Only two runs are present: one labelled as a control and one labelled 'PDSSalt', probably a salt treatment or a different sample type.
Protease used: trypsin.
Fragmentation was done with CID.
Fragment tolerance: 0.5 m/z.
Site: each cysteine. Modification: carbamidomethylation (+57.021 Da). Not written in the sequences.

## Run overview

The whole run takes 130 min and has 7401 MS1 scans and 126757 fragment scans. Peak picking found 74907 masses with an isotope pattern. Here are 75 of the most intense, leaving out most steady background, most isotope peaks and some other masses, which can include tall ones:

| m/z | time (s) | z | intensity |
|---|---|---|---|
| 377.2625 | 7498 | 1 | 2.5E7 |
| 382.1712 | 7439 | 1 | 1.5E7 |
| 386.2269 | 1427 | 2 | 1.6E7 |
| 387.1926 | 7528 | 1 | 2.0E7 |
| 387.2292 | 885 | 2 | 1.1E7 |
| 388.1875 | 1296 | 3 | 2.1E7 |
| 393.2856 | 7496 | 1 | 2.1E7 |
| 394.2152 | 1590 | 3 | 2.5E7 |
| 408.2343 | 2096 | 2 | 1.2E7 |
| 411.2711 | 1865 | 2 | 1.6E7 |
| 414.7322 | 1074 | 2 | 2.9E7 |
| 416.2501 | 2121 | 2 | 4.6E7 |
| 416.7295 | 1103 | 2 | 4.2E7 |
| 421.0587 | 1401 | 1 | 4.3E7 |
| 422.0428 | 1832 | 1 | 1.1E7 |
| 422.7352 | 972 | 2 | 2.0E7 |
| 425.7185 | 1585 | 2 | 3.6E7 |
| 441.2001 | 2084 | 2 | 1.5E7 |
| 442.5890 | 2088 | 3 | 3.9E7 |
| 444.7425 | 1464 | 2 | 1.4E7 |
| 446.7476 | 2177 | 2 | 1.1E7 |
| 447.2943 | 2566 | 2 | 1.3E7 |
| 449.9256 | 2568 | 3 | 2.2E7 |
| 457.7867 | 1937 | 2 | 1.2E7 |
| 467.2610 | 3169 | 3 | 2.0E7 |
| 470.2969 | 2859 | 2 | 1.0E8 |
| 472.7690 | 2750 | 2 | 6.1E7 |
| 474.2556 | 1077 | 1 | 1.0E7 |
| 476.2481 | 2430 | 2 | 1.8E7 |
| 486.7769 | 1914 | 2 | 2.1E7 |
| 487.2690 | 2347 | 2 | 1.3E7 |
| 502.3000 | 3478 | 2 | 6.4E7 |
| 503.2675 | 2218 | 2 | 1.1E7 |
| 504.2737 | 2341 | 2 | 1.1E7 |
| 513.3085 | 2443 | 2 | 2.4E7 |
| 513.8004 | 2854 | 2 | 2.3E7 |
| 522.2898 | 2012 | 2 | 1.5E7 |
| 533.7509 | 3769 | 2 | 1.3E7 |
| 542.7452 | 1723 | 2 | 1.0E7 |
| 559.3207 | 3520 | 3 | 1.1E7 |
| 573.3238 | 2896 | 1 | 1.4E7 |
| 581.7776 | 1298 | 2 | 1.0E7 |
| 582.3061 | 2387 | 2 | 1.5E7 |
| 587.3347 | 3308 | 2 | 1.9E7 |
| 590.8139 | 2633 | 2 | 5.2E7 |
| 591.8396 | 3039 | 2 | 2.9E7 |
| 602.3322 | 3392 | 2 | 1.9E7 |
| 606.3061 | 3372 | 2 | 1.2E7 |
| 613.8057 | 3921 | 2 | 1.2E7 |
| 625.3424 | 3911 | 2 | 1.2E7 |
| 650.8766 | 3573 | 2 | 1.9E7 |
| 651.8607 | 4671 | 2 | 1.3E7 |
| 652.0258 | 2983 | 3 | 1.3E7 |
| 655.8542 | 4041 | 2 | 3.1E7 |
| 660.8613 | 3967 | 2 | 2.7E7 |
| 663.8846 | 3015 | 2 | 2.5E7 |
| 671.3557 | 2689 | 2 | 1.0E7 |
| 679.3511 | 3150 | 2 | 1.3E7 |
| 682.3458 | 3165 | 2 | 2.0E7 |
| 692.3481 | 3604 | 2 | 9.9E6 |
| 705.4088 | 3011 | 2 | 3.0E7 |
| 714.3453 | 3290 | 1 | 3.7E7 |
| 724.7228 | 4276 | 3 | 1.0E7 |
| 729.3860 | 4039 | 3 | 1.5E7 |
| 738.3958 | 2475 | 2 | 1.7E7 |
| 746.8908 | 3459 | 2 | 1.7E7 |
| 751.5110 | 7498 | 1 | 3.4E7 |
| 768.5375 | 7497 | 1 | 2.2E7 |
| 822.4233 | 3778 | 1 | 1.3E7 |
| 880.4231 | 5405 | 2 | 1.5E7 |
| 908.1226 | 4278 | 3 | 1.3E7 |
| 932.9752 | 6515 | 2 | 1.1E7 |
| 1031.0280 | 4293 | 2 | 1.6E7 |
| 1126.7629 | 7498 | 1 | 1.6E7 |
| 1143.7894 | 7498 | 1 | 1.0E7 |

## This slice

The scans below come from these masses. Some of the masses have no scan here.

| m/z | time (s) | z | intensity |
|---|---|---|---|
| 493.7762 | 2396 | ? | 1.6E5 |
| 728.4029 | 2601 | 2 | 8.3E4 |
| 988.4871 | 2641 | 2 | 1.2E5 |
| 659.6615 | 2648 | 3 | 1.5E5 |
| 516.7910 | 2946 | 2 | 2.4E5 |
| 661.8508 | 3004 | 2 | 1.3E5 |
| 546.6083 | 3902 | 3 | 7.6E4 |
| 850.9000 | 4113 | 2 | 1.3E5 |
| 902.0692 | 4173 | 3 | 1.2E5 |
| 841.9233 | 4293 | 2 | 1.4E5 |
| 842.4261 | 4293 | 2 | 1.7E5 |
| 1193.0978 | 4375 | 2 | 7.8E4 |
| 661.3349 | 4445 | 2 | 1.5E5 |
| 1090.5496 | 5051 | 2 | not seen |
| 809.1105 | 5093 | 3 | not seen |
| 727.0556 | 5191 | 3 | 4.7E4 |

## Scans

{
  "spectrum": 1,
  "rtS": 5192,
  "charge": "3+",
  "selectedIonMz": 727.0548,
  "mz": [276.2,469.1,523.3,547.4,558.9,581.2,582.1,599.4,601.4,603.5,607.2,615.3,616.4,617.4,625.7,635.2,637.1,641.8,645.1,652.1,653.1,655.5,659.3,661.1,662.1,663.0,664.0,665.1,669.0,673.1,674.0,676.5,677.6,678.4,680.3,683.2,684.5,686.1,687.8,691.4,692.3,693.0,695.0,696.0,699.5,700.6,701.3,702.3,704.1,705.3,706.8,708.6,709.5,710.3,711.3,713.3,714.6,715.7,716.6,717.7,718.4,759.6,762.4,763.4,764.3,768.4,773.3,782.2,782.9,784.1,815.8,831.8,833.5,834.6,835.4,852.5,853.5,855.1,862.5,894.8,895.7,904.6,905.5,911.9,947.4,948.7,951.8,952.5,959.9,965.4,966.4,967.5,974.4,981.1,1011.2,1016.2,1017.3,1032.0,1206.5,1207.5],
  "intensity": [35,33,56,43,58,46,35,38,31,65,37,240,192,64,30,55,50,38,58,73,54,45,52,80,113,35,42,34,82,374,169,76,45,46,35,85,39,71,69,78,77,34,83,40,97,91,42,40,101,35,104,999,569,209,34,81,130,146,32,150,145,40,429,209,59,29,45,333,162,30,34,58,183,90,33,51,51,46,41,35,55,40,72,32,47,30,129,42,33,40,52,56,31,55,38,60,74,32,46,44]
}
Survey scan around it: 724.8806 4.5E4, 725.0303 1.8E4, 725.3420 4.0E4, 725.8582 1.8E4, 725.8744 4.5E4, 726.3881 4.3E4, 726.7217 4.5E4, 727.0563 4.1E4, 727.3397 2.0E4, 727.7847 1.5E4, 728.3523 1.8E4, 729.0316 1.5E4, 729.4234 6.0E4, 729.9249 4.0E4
Proposed peptide: RFGIESLLEADLAFPELEK picked at isotope +2
Match confidence: 99%
Other possibilities: nothing close
Matched peaks:
603.5: b5
615.3: y5
673.1: b12++
699.5: b13-H2O++
708.6: b13++
762.4: y6
763.4: y6 M+1
782.2: b14++
833.5: y7
834.6: y7 M+1
951.8: b17++

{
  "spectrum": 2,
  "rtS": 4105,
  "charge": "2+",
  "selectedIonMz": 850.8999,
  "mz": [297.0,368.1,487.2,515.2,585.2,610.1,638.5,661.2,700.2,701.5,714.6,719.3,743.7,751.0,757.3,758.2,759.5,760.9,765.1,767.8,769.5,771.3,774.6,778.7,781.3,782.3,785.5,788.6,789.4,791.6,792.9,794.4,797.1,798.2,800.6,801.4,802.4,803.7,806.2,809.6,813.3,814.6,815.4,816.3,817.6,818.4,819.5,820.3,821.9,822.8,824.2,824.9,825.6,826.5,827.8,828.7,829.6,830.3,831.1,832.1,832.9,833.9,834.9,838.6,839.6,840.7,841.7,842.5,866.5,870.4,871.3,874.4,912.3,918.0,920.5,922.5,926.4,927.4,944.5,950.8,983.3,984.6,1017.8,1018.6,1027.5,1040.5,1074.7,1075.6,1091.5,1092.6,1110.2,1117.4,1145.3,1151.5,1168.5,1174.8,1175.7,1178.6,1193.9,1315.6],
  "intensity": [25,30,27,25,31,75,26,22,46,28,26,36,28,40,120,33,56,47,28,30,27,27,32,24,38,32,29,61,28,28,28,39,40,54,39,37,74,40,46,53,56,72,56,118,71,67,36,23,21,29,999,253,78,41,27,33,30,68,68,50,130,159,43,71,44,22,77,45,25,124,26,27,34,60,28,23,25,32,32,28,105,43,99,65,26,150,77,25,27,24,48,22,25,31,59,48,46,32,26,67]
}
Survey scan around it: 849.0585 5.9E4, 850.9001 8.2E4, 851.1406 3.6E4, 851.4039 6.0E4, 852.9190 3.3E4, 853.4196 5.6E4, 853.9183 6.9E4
Proposed peptide: EANAFQGLLFSDTCK
Match confidence: 99%
Other possibilities: nothing close
Matched peaks:
297.0: b3-H2O
368.1: b4-H2O
515.2: b5-H2O
610.1: y5
700.2: b7-H2O
757.3: y6
758.2: y6 M+1
813.3: b8-H2O
870.4: y7
871.3: y7 M+1
926.4: b9-H2O
927.4: b9-NH3
944.5: b9
983.3: y8
1040.5: y9
1091.5: b10
1151.5: y10-NH3
1168.5: y10
1178.6: b11
1315.6: y11

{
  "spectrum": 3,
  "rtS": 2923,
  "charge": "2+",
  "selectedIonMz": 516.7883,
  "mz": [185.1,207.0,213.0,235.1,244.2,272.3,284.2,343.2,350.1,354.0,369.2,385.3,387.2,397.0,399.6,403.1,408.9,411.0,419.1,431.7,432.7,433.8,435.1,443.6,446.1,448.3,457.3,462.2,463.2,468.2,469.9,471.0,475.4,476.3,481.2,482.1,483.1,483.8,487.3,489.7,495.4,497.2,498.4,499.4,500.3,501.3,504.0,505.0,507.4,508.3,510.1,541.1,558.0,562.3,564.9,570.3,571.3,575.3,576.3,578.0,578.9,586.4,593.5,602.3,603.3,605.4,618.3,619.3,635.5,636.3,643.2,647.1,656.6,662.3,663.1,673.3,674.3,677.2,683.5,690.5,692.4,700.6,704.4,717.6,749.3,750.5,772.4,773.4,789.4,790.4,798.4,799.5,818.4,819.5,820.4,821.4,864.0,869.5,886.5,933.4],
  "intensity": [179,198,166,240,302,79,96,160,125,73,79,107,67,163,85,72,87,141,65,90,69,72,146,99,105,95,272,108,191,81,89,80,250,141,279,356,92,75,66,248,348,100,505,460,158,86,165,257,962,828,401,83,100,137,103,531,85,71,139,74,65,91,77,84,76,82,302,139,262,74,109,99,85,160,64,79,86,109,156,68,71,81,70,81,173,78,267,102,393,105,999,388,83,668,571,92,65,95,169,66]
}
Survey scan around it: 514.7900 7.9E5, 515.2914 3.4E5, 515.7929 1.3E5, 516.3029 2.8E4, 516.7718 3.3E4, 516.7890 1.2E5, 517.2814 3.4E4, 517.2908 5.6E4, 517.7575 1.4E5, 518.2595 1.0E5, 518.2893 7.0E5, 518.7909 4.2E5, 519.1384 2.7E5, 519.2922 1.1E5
Proposed peptide: YADLLNVPK
Match confidence: 99%
Other possibilities: nothing close
Matched peaks:
207.0: a2
235.1: b2
244.2: y2
343.2: y3
350.1: b3
457.3: y4
463.2: b4
507.4: prec-H2O++
570.3: y5
571.3: y5 M+1
576.3: b5
673.3: b6-NH3
683.5: y6
772.4: b7-NH3
773.4: b7-NH3 M+1
789.4: b7
790.4: b7 M+1
798.4: y7
799.5: y7 M+1
869.5: y8
886.5: b8

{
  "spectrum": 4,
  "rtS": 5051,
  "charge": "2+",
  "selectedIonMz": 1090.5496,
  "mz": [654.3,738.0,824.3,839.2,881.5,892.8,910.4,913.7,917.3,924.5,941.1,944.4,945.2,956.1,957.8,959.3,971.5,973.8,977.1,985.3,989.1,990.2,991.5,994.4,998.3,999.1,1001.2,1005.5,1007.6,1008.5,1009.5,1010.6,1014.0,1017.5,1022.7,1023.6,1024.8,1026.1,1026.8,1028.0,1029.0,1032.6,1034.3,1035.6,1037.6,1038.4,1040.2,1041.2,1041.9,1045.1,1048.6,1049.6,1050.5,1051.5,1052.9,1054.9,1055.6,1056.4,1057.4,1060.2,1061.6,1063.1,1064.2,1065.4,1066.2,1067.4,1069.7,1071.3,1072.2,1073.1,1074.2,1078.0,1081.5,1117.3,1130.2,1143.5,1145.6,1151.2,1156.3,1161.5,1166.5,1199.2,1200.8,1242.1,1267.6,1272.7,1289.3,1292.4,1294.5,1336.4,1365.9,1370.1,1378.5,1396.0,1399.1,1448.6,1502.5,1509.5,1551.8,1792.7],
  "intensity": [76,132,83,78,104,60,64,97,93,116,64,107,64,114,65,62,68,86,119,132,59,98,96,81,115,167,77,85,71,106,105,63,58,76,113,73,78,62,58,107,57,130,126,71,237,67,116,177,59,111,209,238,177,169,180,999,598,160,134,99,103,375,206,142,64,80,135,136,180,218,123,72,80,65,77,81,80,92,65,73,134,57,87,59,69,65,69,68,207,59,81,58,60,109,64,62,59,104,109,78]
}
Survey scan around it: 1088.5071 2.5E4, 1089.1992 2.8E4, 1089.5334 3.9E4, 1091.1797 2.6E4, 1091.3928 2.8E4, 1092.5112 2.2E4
Proposed peptide: CNIIQGSIQGDLGGIFGFQR
Match confidence: 50%
Other possibilities: CNIIQGSIQGDIGGIFGFQR (50%)
Leucine and isoleucine cannot be told apart here.
Matched peaks (best match):
654.3: y5
824.3: y7
881.5: y8
994.4: y9
1071.3: b10
1081.5: prec-H2O++
1166.5: y11
1294.5: y12
1509.5: b15-NH3
1551.8: y15
1792.7: y17

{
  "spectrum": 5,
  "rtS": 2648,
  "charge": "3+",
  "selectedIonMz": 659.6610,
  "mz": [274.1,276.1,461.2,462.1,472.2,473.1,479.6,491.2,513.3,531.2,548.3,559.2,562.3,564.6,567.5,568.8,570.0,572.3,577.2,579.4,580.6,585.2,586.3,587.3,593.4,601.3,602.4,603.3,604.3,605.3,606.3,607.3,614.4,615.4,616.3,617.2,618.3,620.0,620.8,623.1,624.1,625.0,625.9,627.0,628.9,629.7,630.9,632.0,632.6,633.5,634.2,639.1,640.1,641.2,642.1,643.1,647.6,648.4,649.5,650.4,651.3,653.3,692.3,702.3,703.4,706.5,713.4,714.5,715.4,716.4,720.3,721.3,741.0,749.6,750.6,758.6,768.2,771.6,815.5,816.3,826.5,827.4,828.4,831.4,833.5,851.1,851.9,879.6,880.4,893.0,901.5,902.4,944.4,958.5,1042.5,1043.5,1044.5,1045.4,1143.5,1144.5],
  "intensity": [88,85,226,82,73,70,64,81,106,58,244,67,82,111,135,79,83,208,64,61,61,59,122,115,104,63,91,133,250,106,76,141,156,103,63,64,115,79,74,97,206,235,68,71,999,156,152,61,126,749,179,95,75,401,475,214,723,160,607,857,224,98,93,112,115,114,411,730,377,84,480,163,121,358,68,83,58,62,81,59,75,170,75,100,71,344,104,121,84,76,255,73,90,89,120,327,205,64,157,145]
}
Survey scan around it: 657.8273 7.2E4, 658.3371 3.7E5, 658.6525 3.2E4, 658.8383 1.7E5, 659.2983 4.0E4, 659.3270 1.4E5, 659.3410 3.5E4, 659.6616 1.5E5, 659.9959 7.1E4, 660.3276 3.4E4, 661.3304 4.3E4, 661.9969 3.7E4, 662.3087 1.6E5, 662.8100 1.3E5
Proposed peptide: VTSNQGEELGQIATSNATR picked at isotope +1
Match confidence: 99%
Other possibilities: nothing close
Matched peaks:
276.1: y2
461.2: y4
462.1: y4 M+1
513.3: b5-NH3
531.2: y5-NH3
548.3: y5
572.3: b11++
628.9: b12++
649.5: y6
702.3: y7-H2O
720.3: y7
721.3: y7 M+1
749.6: b15-H2O++
758.6: b15++
815.5: b16++ or y8-H2O
827.4: b8-H2O
833.5: y8
851.1: b17++
901.5: b18++
958.5: b9
1143.5: b11

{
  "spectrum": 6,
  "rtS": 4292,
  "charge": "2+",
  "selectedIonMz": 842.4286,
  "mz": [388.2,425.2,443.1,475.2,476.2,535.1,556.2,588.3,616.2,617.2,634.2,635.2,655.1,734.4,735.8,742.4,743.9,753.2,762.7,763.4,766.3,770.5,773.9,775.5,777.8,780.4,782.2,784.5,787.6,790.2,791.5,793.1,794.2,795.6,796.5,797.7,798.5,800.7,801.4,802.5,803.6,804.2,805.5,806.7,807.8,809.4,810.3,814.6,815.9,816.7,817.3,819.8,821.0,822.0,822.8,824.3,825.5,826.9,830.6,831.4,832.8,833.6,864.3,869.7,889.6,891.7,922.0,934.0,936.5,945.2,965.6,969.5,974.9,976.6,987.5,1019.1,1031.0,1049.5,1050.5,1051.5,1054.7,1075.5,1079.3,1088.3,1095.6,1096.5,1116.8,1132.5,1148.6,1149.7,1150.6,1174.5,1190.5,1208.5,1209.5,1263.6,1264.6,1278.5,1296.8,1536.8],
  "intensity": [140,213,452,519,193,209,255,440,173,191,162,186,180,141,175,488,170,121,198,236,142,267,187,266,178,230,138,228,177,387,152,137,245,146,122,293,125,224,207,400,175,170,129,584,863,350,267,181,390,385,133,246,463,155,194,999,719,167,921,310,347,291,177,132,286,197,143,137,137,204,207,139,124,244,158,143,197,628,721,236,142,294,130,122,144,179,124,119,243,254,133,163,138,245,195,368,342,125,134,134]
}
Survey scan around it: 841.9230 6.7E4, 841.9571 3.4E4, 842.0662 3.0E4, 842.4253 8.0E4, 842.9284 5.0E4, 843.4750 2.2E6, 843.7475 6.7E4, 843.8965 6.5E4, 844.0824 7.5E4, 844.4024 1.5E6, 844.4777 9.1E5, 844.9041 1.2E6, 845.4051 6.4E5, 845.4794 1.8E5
Proposed peptide: ASNFDVCSTLLSQLK picked at isotope +1
Match confidence: 99%
Other possibilities: nothing close
Matched peaks:
388.2: y3
475.2: y4
476.2: y4 M+1
535.1: b5
588.3: y5
616.2: b6-H2O
617.2: b6-NH3
634.2: b6
794.2: b7
802.5: y7
803.6: y7 M+1
806.7: y14++
832.8: prec-H2O++
864.3: b8-NH3
889.6: y8
1049.5: y9
1148.6: y10
1190.5: b11-H2O
1208.5: b11
1209.5: b11 M+1
1263.6: y11
1264.6: y11 M+1
1278.5: b12-NH3
1536.8: b14

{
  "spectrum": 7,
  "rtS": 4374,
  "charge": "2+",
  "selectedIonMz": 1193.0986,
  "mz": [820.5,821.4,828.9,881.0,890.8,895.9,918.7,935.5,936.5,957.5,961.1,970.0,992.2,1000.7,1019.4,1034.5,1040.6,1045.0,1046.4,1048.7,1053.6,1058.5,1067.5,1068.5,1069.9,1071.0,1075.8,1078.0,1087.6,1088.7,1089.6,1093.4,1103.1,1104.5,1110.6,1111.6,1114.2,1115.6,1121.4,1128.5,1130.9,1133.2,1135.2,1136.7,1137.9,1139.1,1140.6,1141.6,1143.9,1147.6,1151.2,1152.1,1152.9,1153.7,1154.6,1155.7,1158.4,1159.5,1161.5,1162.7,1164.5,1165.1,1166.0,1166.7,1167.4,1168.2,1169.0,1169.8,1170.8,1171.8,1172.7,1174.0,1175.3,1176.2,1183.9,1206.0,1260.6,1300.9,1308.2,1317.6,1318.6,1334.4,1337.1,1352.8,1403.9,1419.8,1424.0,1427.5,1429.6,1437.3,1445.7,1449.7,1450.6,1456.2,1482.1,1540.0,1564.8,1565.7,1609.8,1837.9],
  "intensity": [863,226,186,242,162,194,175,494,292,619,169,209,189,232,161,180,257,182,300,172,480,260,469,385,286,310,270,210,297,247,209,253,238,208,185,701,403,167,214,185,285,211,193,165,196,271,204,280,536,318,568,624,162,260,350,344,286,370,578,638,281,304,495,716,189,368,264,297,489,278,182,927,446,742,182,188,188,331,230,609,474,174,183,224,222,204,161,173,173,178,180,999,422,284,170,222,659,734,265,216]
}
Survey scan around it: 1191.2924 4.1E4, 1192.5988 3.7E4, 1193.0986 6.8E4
Proposed peptide: YRVENLYEGPLDDIYANAIR picked at isotope +1
Match confidence: 85%
Other possibilities: nothing close
Matched peaks:
820.5: y7
821.4: y7 M+1
935.5: y8
936.5: y8 M+1
1067.5: b8
1068.5: b8 M+1
1183.9: prec-H2O++
1260.6: y11
1317.6: y12
1318.6: y12 M+1
1449.7: b12
1450.6: b12 M+1
1564.8: b13
1565.7: b13 M+1
1609.8: y14

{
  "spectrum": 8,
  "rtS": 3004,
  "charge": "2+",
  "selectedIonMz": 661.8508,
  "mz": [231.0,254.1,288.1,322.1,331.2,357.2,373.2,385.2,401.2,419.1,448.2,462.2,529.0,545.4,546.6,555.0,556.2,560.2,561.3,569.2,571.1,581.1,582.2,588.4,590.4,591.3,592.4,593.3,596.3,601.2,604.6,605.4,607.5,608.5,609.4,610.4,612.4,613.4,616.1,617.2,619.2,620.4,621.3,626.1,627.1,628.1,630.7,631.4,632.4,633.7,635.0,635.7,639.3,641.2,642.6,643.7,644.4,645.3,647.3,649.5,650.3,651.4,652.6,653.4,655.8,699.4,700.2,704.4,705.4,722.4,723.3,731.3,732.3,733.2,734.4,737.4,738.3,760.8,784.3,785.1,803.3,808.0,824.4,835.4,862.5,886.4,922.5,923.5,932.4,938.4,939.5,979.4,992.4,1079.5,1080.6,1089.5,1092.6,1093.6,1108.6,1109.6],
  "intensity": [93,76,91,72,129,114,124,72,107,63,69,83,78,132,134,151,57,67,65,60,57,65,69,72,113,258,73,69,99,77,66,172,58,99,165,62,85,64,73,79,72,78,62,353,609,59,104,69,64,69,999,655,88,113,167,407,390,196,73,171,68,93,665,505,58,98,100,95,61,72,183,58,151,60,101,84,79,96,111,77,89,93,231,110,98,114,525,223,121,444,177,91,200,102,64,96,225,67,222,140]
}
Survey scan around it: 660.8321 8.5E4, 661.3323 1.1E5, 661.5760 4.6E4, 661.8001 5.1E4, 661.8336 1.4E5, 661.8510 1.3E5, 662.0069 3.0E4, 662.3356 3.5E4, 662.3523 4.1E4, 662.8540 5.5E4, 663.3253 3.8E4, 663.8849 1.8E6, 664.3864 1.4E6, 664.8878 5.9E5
Proposed peptide: LTGINSFQDISK
Match confidence: 99%
Other possibilities: nothing close
Matched peaks:
254.1: b3-H2O
357.2: a4
385.2: b4
462.2: y4
555.0: y10++
569.2: b6-NH3
590.4: y5
605.4: y11++
652.6: prec-H2O++
737.4: y6
824.4: y7
938.4: y8
939.5: y8 M+1
1089.5: b10
1108.6: y10
1109.6: y10 M+1

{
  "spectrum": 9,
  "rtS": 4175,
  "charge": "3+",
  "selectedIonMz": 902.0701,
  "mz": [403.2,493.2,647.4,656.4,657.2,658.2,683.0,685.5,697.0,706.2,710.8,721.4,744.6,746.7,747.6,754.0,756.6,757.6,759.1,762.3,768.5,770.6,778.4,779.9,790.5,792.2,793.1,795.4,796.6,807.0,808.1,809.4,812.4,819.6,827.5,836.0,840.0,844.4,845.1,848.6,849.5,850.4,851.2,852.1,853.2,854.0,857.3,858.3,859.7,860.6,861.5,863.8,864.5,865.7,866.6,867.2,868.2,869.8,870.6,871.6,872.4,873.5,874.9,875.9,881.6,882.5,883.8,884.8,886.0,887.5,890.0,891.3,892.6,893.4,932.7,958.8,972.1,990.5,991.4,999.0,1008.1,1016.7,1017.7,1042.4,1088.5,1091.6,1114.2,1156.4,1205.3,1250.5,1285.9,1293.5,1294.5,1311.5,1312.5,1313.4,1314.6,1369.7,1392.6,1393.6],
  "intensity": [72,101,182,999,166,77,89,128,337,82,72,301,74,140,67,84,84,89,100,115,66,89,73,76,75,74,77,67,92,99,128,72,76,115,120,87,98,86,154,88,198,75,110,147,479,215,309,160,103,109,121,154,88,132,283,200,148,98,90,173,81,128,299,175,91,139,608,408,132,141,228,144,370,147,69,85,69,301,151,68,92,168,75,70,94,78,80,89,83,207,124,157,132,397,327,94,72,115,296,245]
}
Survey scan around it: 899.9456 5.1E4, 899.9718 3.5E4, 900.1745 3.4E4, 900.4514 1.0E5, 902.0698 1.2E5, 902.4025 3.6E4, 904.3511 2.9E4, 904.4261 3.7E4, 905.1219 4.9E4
Proposed peptide: FEGGSGQEVVTSDVPSNMQDFVMDK picked at isotope +1
Match confidence: 90%
Other possibilities: nothing close
Matched peaks:
647.4: b13++
656.4: y11++
697.0: b14++
779.9: b16-H2O++
792.2: b8
807.0: y14++
857.3: y15++
882.5: y7
891.3: b9
990.5: b10
991.4: b10 M+1
1091.6: b11
1293.5: b13
1294.5: b13 M+1
1311.5: y11
1312.5: y11 M+1
1392.6: b14
1393.6: b14 M+1

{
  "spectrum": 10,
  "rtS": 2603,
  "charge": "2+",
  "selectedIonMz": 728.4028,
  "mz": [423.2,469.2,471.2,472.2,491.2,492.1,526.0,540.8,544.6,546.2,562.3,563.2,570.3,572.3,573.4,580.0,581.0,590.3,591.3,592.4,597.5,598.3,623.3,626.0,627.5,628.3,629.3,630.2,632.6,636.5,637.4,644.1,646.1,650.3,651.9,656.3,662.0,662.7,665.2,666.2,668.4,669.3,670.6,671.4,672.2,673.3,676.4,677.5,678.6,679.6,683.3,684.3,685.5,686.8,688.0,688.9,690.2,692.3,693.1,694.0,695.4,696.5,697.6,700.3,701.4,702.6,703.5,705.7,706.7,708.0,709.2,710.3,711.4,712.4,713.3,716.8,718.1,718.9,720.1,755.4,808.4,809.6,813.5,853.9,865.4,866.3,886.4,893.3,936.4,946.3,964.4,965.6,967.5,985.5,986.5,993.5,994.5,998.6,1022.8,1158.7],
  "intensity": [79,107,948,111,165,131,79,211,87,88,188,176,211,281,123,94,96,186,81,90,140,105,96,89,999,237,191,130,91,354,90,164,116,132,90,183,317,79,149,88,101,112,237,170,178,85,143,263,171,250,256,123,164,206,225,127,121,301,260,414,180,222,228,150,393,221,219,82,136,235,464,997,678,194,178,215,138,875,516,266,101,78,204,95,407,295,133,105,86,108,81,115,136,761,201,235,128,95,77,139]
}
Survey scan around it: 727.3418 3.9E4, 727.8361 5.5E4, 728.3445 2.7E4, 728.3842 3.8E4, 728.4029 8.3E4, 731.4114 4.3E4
Proposed peptide: AIICGSVGQVPVQK
Match confidence: 99%
Other possibilities: nothing close
Matched peaks:
471.2: y4
472.2: y4 M+1
570.3: y5
636.5: y12++
683.3: b7-H2O
684.3: b7-H2O M+1
701.4: b7
702.6: b7 M+1
718.9: prec-H2O++
755.4: y7
886.4: b9
967.5: b10-H2O
985.5: b10
986.5: b10 M+1
998.6: y10
1158.7: y11

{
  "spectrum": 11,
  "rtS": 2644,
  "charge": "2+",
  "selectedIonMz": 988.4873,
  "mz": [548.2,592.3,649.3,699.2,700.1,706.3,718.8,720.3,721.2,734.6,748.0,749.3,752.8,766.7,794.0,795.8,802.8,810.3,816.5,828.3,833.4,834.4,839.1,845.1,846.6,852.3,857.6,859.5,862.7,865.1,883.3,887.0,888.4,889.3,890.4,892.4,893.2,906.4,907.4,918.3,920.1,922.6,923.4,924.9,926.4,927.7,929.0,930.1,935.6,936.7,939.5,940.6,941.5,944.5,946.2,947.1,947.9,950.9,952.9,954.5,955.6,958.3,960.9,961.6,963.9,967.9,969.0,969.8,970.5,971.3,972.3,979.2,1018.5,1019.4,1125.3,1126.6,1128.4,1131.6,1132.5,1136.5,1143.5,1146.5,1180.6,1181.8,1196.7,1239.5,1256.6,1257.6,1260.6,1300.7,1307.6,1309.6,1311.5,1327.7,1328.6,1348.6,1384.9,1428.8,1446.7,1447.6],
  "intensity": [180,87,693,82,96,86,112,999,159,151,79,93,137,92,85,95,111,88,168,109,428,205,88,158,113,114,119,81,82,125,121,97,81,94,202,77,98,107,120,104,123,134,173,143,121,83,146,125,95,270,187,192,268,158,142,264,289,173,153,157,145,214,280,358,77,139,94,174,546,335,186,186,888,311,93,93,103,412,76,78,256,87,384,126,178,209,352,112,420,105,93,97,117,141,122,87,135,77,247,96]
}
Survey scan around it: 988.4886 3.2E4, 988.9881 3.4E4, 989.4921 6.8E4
Proposed peptide: VTSNQGEELGQIATSNATR
Match confidence: 99%
Other possibilities: nothing close
Matched peaks:
548.2: y5
649.3: y6
699.2: b7-NH3
720.3: y7
721.2: y7 M+1
828.3: b8-NH3
833.4: y8
834.4: y8 M+1
961.6: y9
1018.5: y10
1019.4: y10 M+1
1131.6: y11
1132.5: y11 M+1
1143.5: b11
1239.5: b12-NH3
1256.6: b12
1257.6: b12 M+1
1260.6: y12
1309.6: b13-H2O
1327.7: b13
1328.6: b13 M+1
1446.7: y14
1447.6: y14 M+1

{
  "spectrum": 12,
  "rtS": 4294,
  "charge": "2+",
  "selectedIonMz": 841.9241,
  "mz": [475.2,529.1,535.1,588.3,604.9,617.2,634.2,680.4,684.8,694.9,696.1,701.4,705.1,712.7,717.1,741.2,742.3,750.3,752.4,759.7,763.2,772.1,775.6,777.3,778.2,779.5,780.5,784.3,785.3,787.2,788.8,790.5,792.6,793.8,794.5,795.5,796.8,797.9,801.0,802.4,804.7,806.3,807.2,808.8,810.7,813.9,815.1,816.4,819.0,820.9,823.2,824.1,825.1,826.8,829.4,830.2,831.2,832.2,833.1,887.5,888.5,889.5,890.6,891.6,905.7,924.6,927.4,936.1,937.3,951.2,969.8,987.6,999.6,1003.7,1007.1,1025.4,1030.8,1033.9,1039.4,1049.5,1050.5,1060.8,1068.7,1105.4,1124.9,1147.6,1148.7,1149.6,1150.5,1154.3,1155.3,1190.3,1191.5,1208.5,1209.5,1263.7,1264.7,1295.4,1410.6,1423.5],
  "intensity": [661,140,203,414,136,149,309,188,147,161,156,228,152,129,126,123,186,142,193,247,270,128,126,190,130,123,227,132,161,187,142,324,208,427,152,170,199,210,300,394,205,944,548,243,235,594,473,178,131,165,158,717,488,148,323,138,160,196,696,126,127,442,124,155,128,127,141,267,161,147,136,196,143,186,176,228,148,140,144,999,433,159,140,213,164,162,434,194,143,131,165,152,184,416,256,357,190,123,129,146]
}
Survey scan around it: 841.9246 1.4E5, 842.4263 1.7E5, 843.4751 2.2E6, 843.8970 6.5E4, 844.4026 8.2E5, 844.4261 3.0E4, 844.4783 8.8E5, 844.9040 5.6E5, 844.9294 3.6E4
Proposed peptide: ASNFDVCSTLLSQLK
Match confidence: 99%
Other possibilities: nothing close
Matched peaks:
475.2: y4
535.1: b5
588.3: y5
617.2: b6-NH3
634.2: b6
701.4: y6
802.4: y7
806.3: y14++
833.1: prec-H2O++
889.5: y8
890.6: y8 M+1
1049.5: y9
1050.5: y9 M+1
1148.7: y10
1149.6: y10 M+1
1191.5: b11-NH3
1208.5: b11
1209.5: b11 M+1
1263.7: y11
1264.7: y11 M+1
1410.6: y12
1423.5: b13

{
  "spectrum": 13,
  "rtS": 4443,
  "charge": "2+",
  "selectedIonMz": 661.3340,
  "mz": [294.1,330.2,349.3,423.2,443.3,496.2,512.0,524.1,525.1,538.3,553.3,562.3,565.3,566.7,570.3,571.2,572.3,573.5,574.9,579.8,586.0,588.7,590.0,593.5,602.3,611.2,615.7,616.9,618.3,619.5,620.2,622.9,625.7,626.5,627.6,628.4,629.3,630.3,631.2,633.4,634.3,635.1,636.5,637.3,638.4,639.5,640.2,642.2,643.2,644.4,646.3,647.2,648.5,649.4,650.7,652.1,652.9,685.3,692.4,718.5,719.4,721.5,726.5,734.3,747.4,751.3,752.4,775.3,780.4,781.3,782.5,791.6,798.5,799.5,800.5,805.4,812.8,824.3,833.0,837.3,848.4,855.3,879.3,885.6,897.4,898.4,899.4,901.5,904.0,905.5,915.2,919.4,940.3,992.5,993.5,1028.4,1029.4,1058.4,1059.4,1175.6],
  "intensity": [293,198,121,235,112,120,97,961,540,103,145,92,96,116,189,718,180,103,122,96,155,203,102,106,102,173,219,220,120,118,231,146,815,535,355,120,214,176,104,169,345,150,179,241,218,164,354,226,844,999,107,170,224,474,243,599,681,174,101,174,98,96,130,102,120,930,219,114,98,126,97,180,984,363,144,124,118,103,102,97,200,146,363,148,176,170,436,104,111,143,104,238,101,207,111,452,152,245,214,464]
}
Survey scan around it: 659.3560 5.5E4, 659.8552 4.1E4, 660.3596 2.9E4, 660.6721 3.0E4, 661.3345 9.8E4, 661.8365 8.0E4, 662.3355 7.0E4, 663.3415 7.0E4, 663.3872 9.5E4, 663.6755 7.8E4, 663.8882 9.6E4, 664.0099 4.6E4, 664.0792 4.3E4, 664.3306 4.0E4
Proposed peptide: SEILQNLTEFQ
Match confidence: 99%
Other possibilities: nothing close
Matched peaks:
294.1: y2
330.2: b3
423.2: y3
443.3: b4
524.1: y4
571.2: b5
572.3: b5 M+1
620.2: y5-NH3
637.3: y5
652.1: prec-H2O++
685.3: b6
734.3: y6-NH3
751.3: y6
752.4: y6 M+1
780.4: b7-H2O
781.3: b7-NH3
798.5: b7
799.5: b7 M+1
879.3: y7
899.4: b8
992.5: y8
993.5: y8 M+1
1028.4: b9
1029.4: b9 M+1
1175.6: b10

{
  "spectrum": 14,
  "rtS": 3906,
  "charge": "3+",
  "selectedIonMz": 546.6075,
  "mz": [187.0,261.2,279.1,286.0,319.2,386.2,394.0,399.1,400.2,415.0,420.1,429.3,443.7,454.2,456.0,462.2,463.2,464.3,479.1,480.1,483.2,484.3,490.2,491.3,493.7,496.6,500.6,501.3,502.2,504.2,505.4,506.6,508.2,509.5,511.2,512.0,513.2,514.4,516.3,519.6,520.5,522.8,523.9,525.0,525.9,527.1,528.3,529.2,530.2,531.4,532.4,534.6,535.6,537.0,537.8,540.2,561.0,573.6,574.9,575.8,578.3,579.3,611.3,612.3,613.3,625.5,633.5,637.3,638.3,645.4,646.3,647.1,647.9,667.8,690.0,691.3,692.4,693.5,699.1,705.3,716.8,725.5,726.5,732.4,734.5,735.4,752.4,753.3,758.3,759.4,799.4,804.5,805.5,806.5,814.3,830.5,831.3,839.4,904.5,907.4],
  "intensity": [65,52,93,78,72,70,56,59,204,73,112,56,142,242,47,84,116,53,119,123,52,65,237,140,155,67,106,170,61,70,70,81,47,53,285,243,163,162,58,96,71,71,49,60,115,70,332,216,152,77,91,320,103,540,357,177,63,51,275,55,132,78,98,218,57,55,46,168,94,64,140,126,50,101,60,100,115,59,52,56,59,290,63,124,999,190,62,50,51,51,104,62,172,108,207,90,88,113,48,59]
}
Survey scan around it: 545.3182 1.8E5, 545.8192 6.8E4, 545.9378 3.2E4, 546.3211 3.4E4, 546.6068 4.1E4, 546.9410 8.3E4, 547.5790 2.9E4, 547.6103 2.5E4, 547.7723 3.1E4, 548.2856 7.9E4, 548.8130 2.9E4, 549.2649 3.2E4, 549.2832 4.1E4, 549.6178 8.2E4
Proposed peptide: AVDRPLFSDFWER
Match confidence: 99%
Other possibilities: nothing close
Matched peaks:
400.2: b7++
420.1: y6++
443.7: b8++
490.2: y3
493.7: y7++
501.3: b9++
574.9: b10++
637.3: y4
667.8: b11++ or y10-H2O++
732.4: b12++
734.5: y11++
752.4: y5
799.4: b7
839.4: y6

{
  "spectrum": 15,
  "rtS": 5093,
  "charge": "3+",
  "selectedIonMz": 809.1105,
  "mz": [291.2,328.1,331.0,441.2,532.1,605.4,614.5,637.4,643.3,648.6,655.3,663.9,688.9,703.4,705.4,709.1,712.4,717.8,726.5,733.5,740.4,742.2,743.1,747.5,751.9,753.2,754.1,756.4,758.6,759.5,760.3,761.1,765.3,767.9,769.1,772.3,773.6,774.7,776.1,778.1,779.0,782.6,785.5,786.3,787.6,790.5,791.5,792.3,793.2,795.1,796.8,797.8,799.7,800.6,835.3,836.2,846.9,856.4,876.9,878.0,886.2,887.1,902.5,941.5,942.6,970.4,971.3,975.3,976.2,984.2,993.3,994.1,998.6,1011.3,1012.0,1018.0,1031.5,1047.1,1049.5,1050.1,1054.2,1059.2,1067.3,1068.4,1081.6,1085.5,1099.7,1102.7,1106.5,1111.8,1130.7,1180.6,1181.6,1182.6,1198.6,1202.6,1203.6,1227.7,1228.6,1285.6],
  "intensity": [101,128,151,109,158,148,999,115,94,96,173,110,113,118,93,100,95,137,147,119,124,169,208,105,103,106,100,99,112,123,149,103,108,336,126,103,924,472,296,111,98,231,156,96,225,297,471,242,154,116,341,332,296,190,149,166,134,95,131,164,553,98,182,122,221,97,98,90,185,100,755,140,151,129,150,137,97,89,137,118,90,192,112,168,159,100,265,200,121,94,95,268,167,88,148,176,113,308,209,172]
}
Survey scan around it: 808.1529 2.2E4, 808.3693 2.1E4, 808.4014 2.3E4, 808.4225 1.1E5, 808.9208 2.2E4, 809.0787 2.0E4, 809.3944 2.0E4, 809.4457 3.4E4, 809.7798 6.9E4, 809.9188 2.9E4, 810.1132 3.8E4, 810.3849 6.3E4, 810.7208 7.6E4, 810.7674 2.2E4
Proposed peptide: DVLITLTNAGTVPVEEANIALSGK
Match confidence: 99%
Other possibilities: nothing close
Matched peaks:
291.2: y3
328.1: b3
441.2: b4
614.5: y12++
637.4: b6-H2O
648.6: b13++
663.9: y13++
743.1: y15++
773.6: y8
774.7: y8 M+1
886.2: y18++
902.5: y9
941.5: b9
942.6: y19++
976.2: b19++
993.3: y20++
998.6: b10
1031.5: y10
1068.4: b21++
1081.6: b11-H2O
1099.7: b11
1106.5: y22++
1111.8: b22++
1130.7: y11
1198.6: b12
1227.7: y12
1228.6: y12 M+1

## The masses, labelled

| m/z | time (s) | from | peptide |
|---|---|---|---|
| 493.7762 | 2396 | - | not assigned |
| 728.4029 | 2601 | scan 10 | AIICGSVGQVPVQK |
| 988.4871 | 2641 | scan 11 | VTSNQGEELGQIATSNATR |
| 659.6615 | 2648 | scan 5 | VTSNQGEELGQIATSNATR picked at isotope +1 |
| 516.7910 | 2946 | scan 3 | YADLLNVPK |
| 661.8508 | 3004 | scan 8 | LTGINSFQDISK |
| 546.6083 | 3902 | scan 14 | AVDRPLFSDFWER |
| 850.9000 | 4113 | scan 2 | EANAFQGLLFSDTCK |
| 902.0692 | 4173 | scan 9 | FEGGSGQEVVTSDVPSNMQDFVMDK picked at isotope +1 |
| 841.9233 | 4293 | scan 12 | ASNFDVCSTLLSQLK |
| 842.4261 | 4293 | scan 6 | ASNFDVCSTLLSQLK picked at isotope +1 |
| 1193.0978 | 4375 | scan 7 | YRVENLYEGPLDDIYANAIR picked at isotope +1 |
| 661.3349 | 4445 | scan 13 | SEILQNLTEFQ |
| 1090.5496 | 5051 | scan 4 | CNIIQGSIQGDLGGIFGFQR (I or L uncertain) |
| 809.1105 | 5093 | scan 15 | DVLITLTNAGTVPVEEANIALSGK |
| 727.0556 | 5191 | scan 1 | RFGIESLLEADLAFPELEK picked at isotope +2 |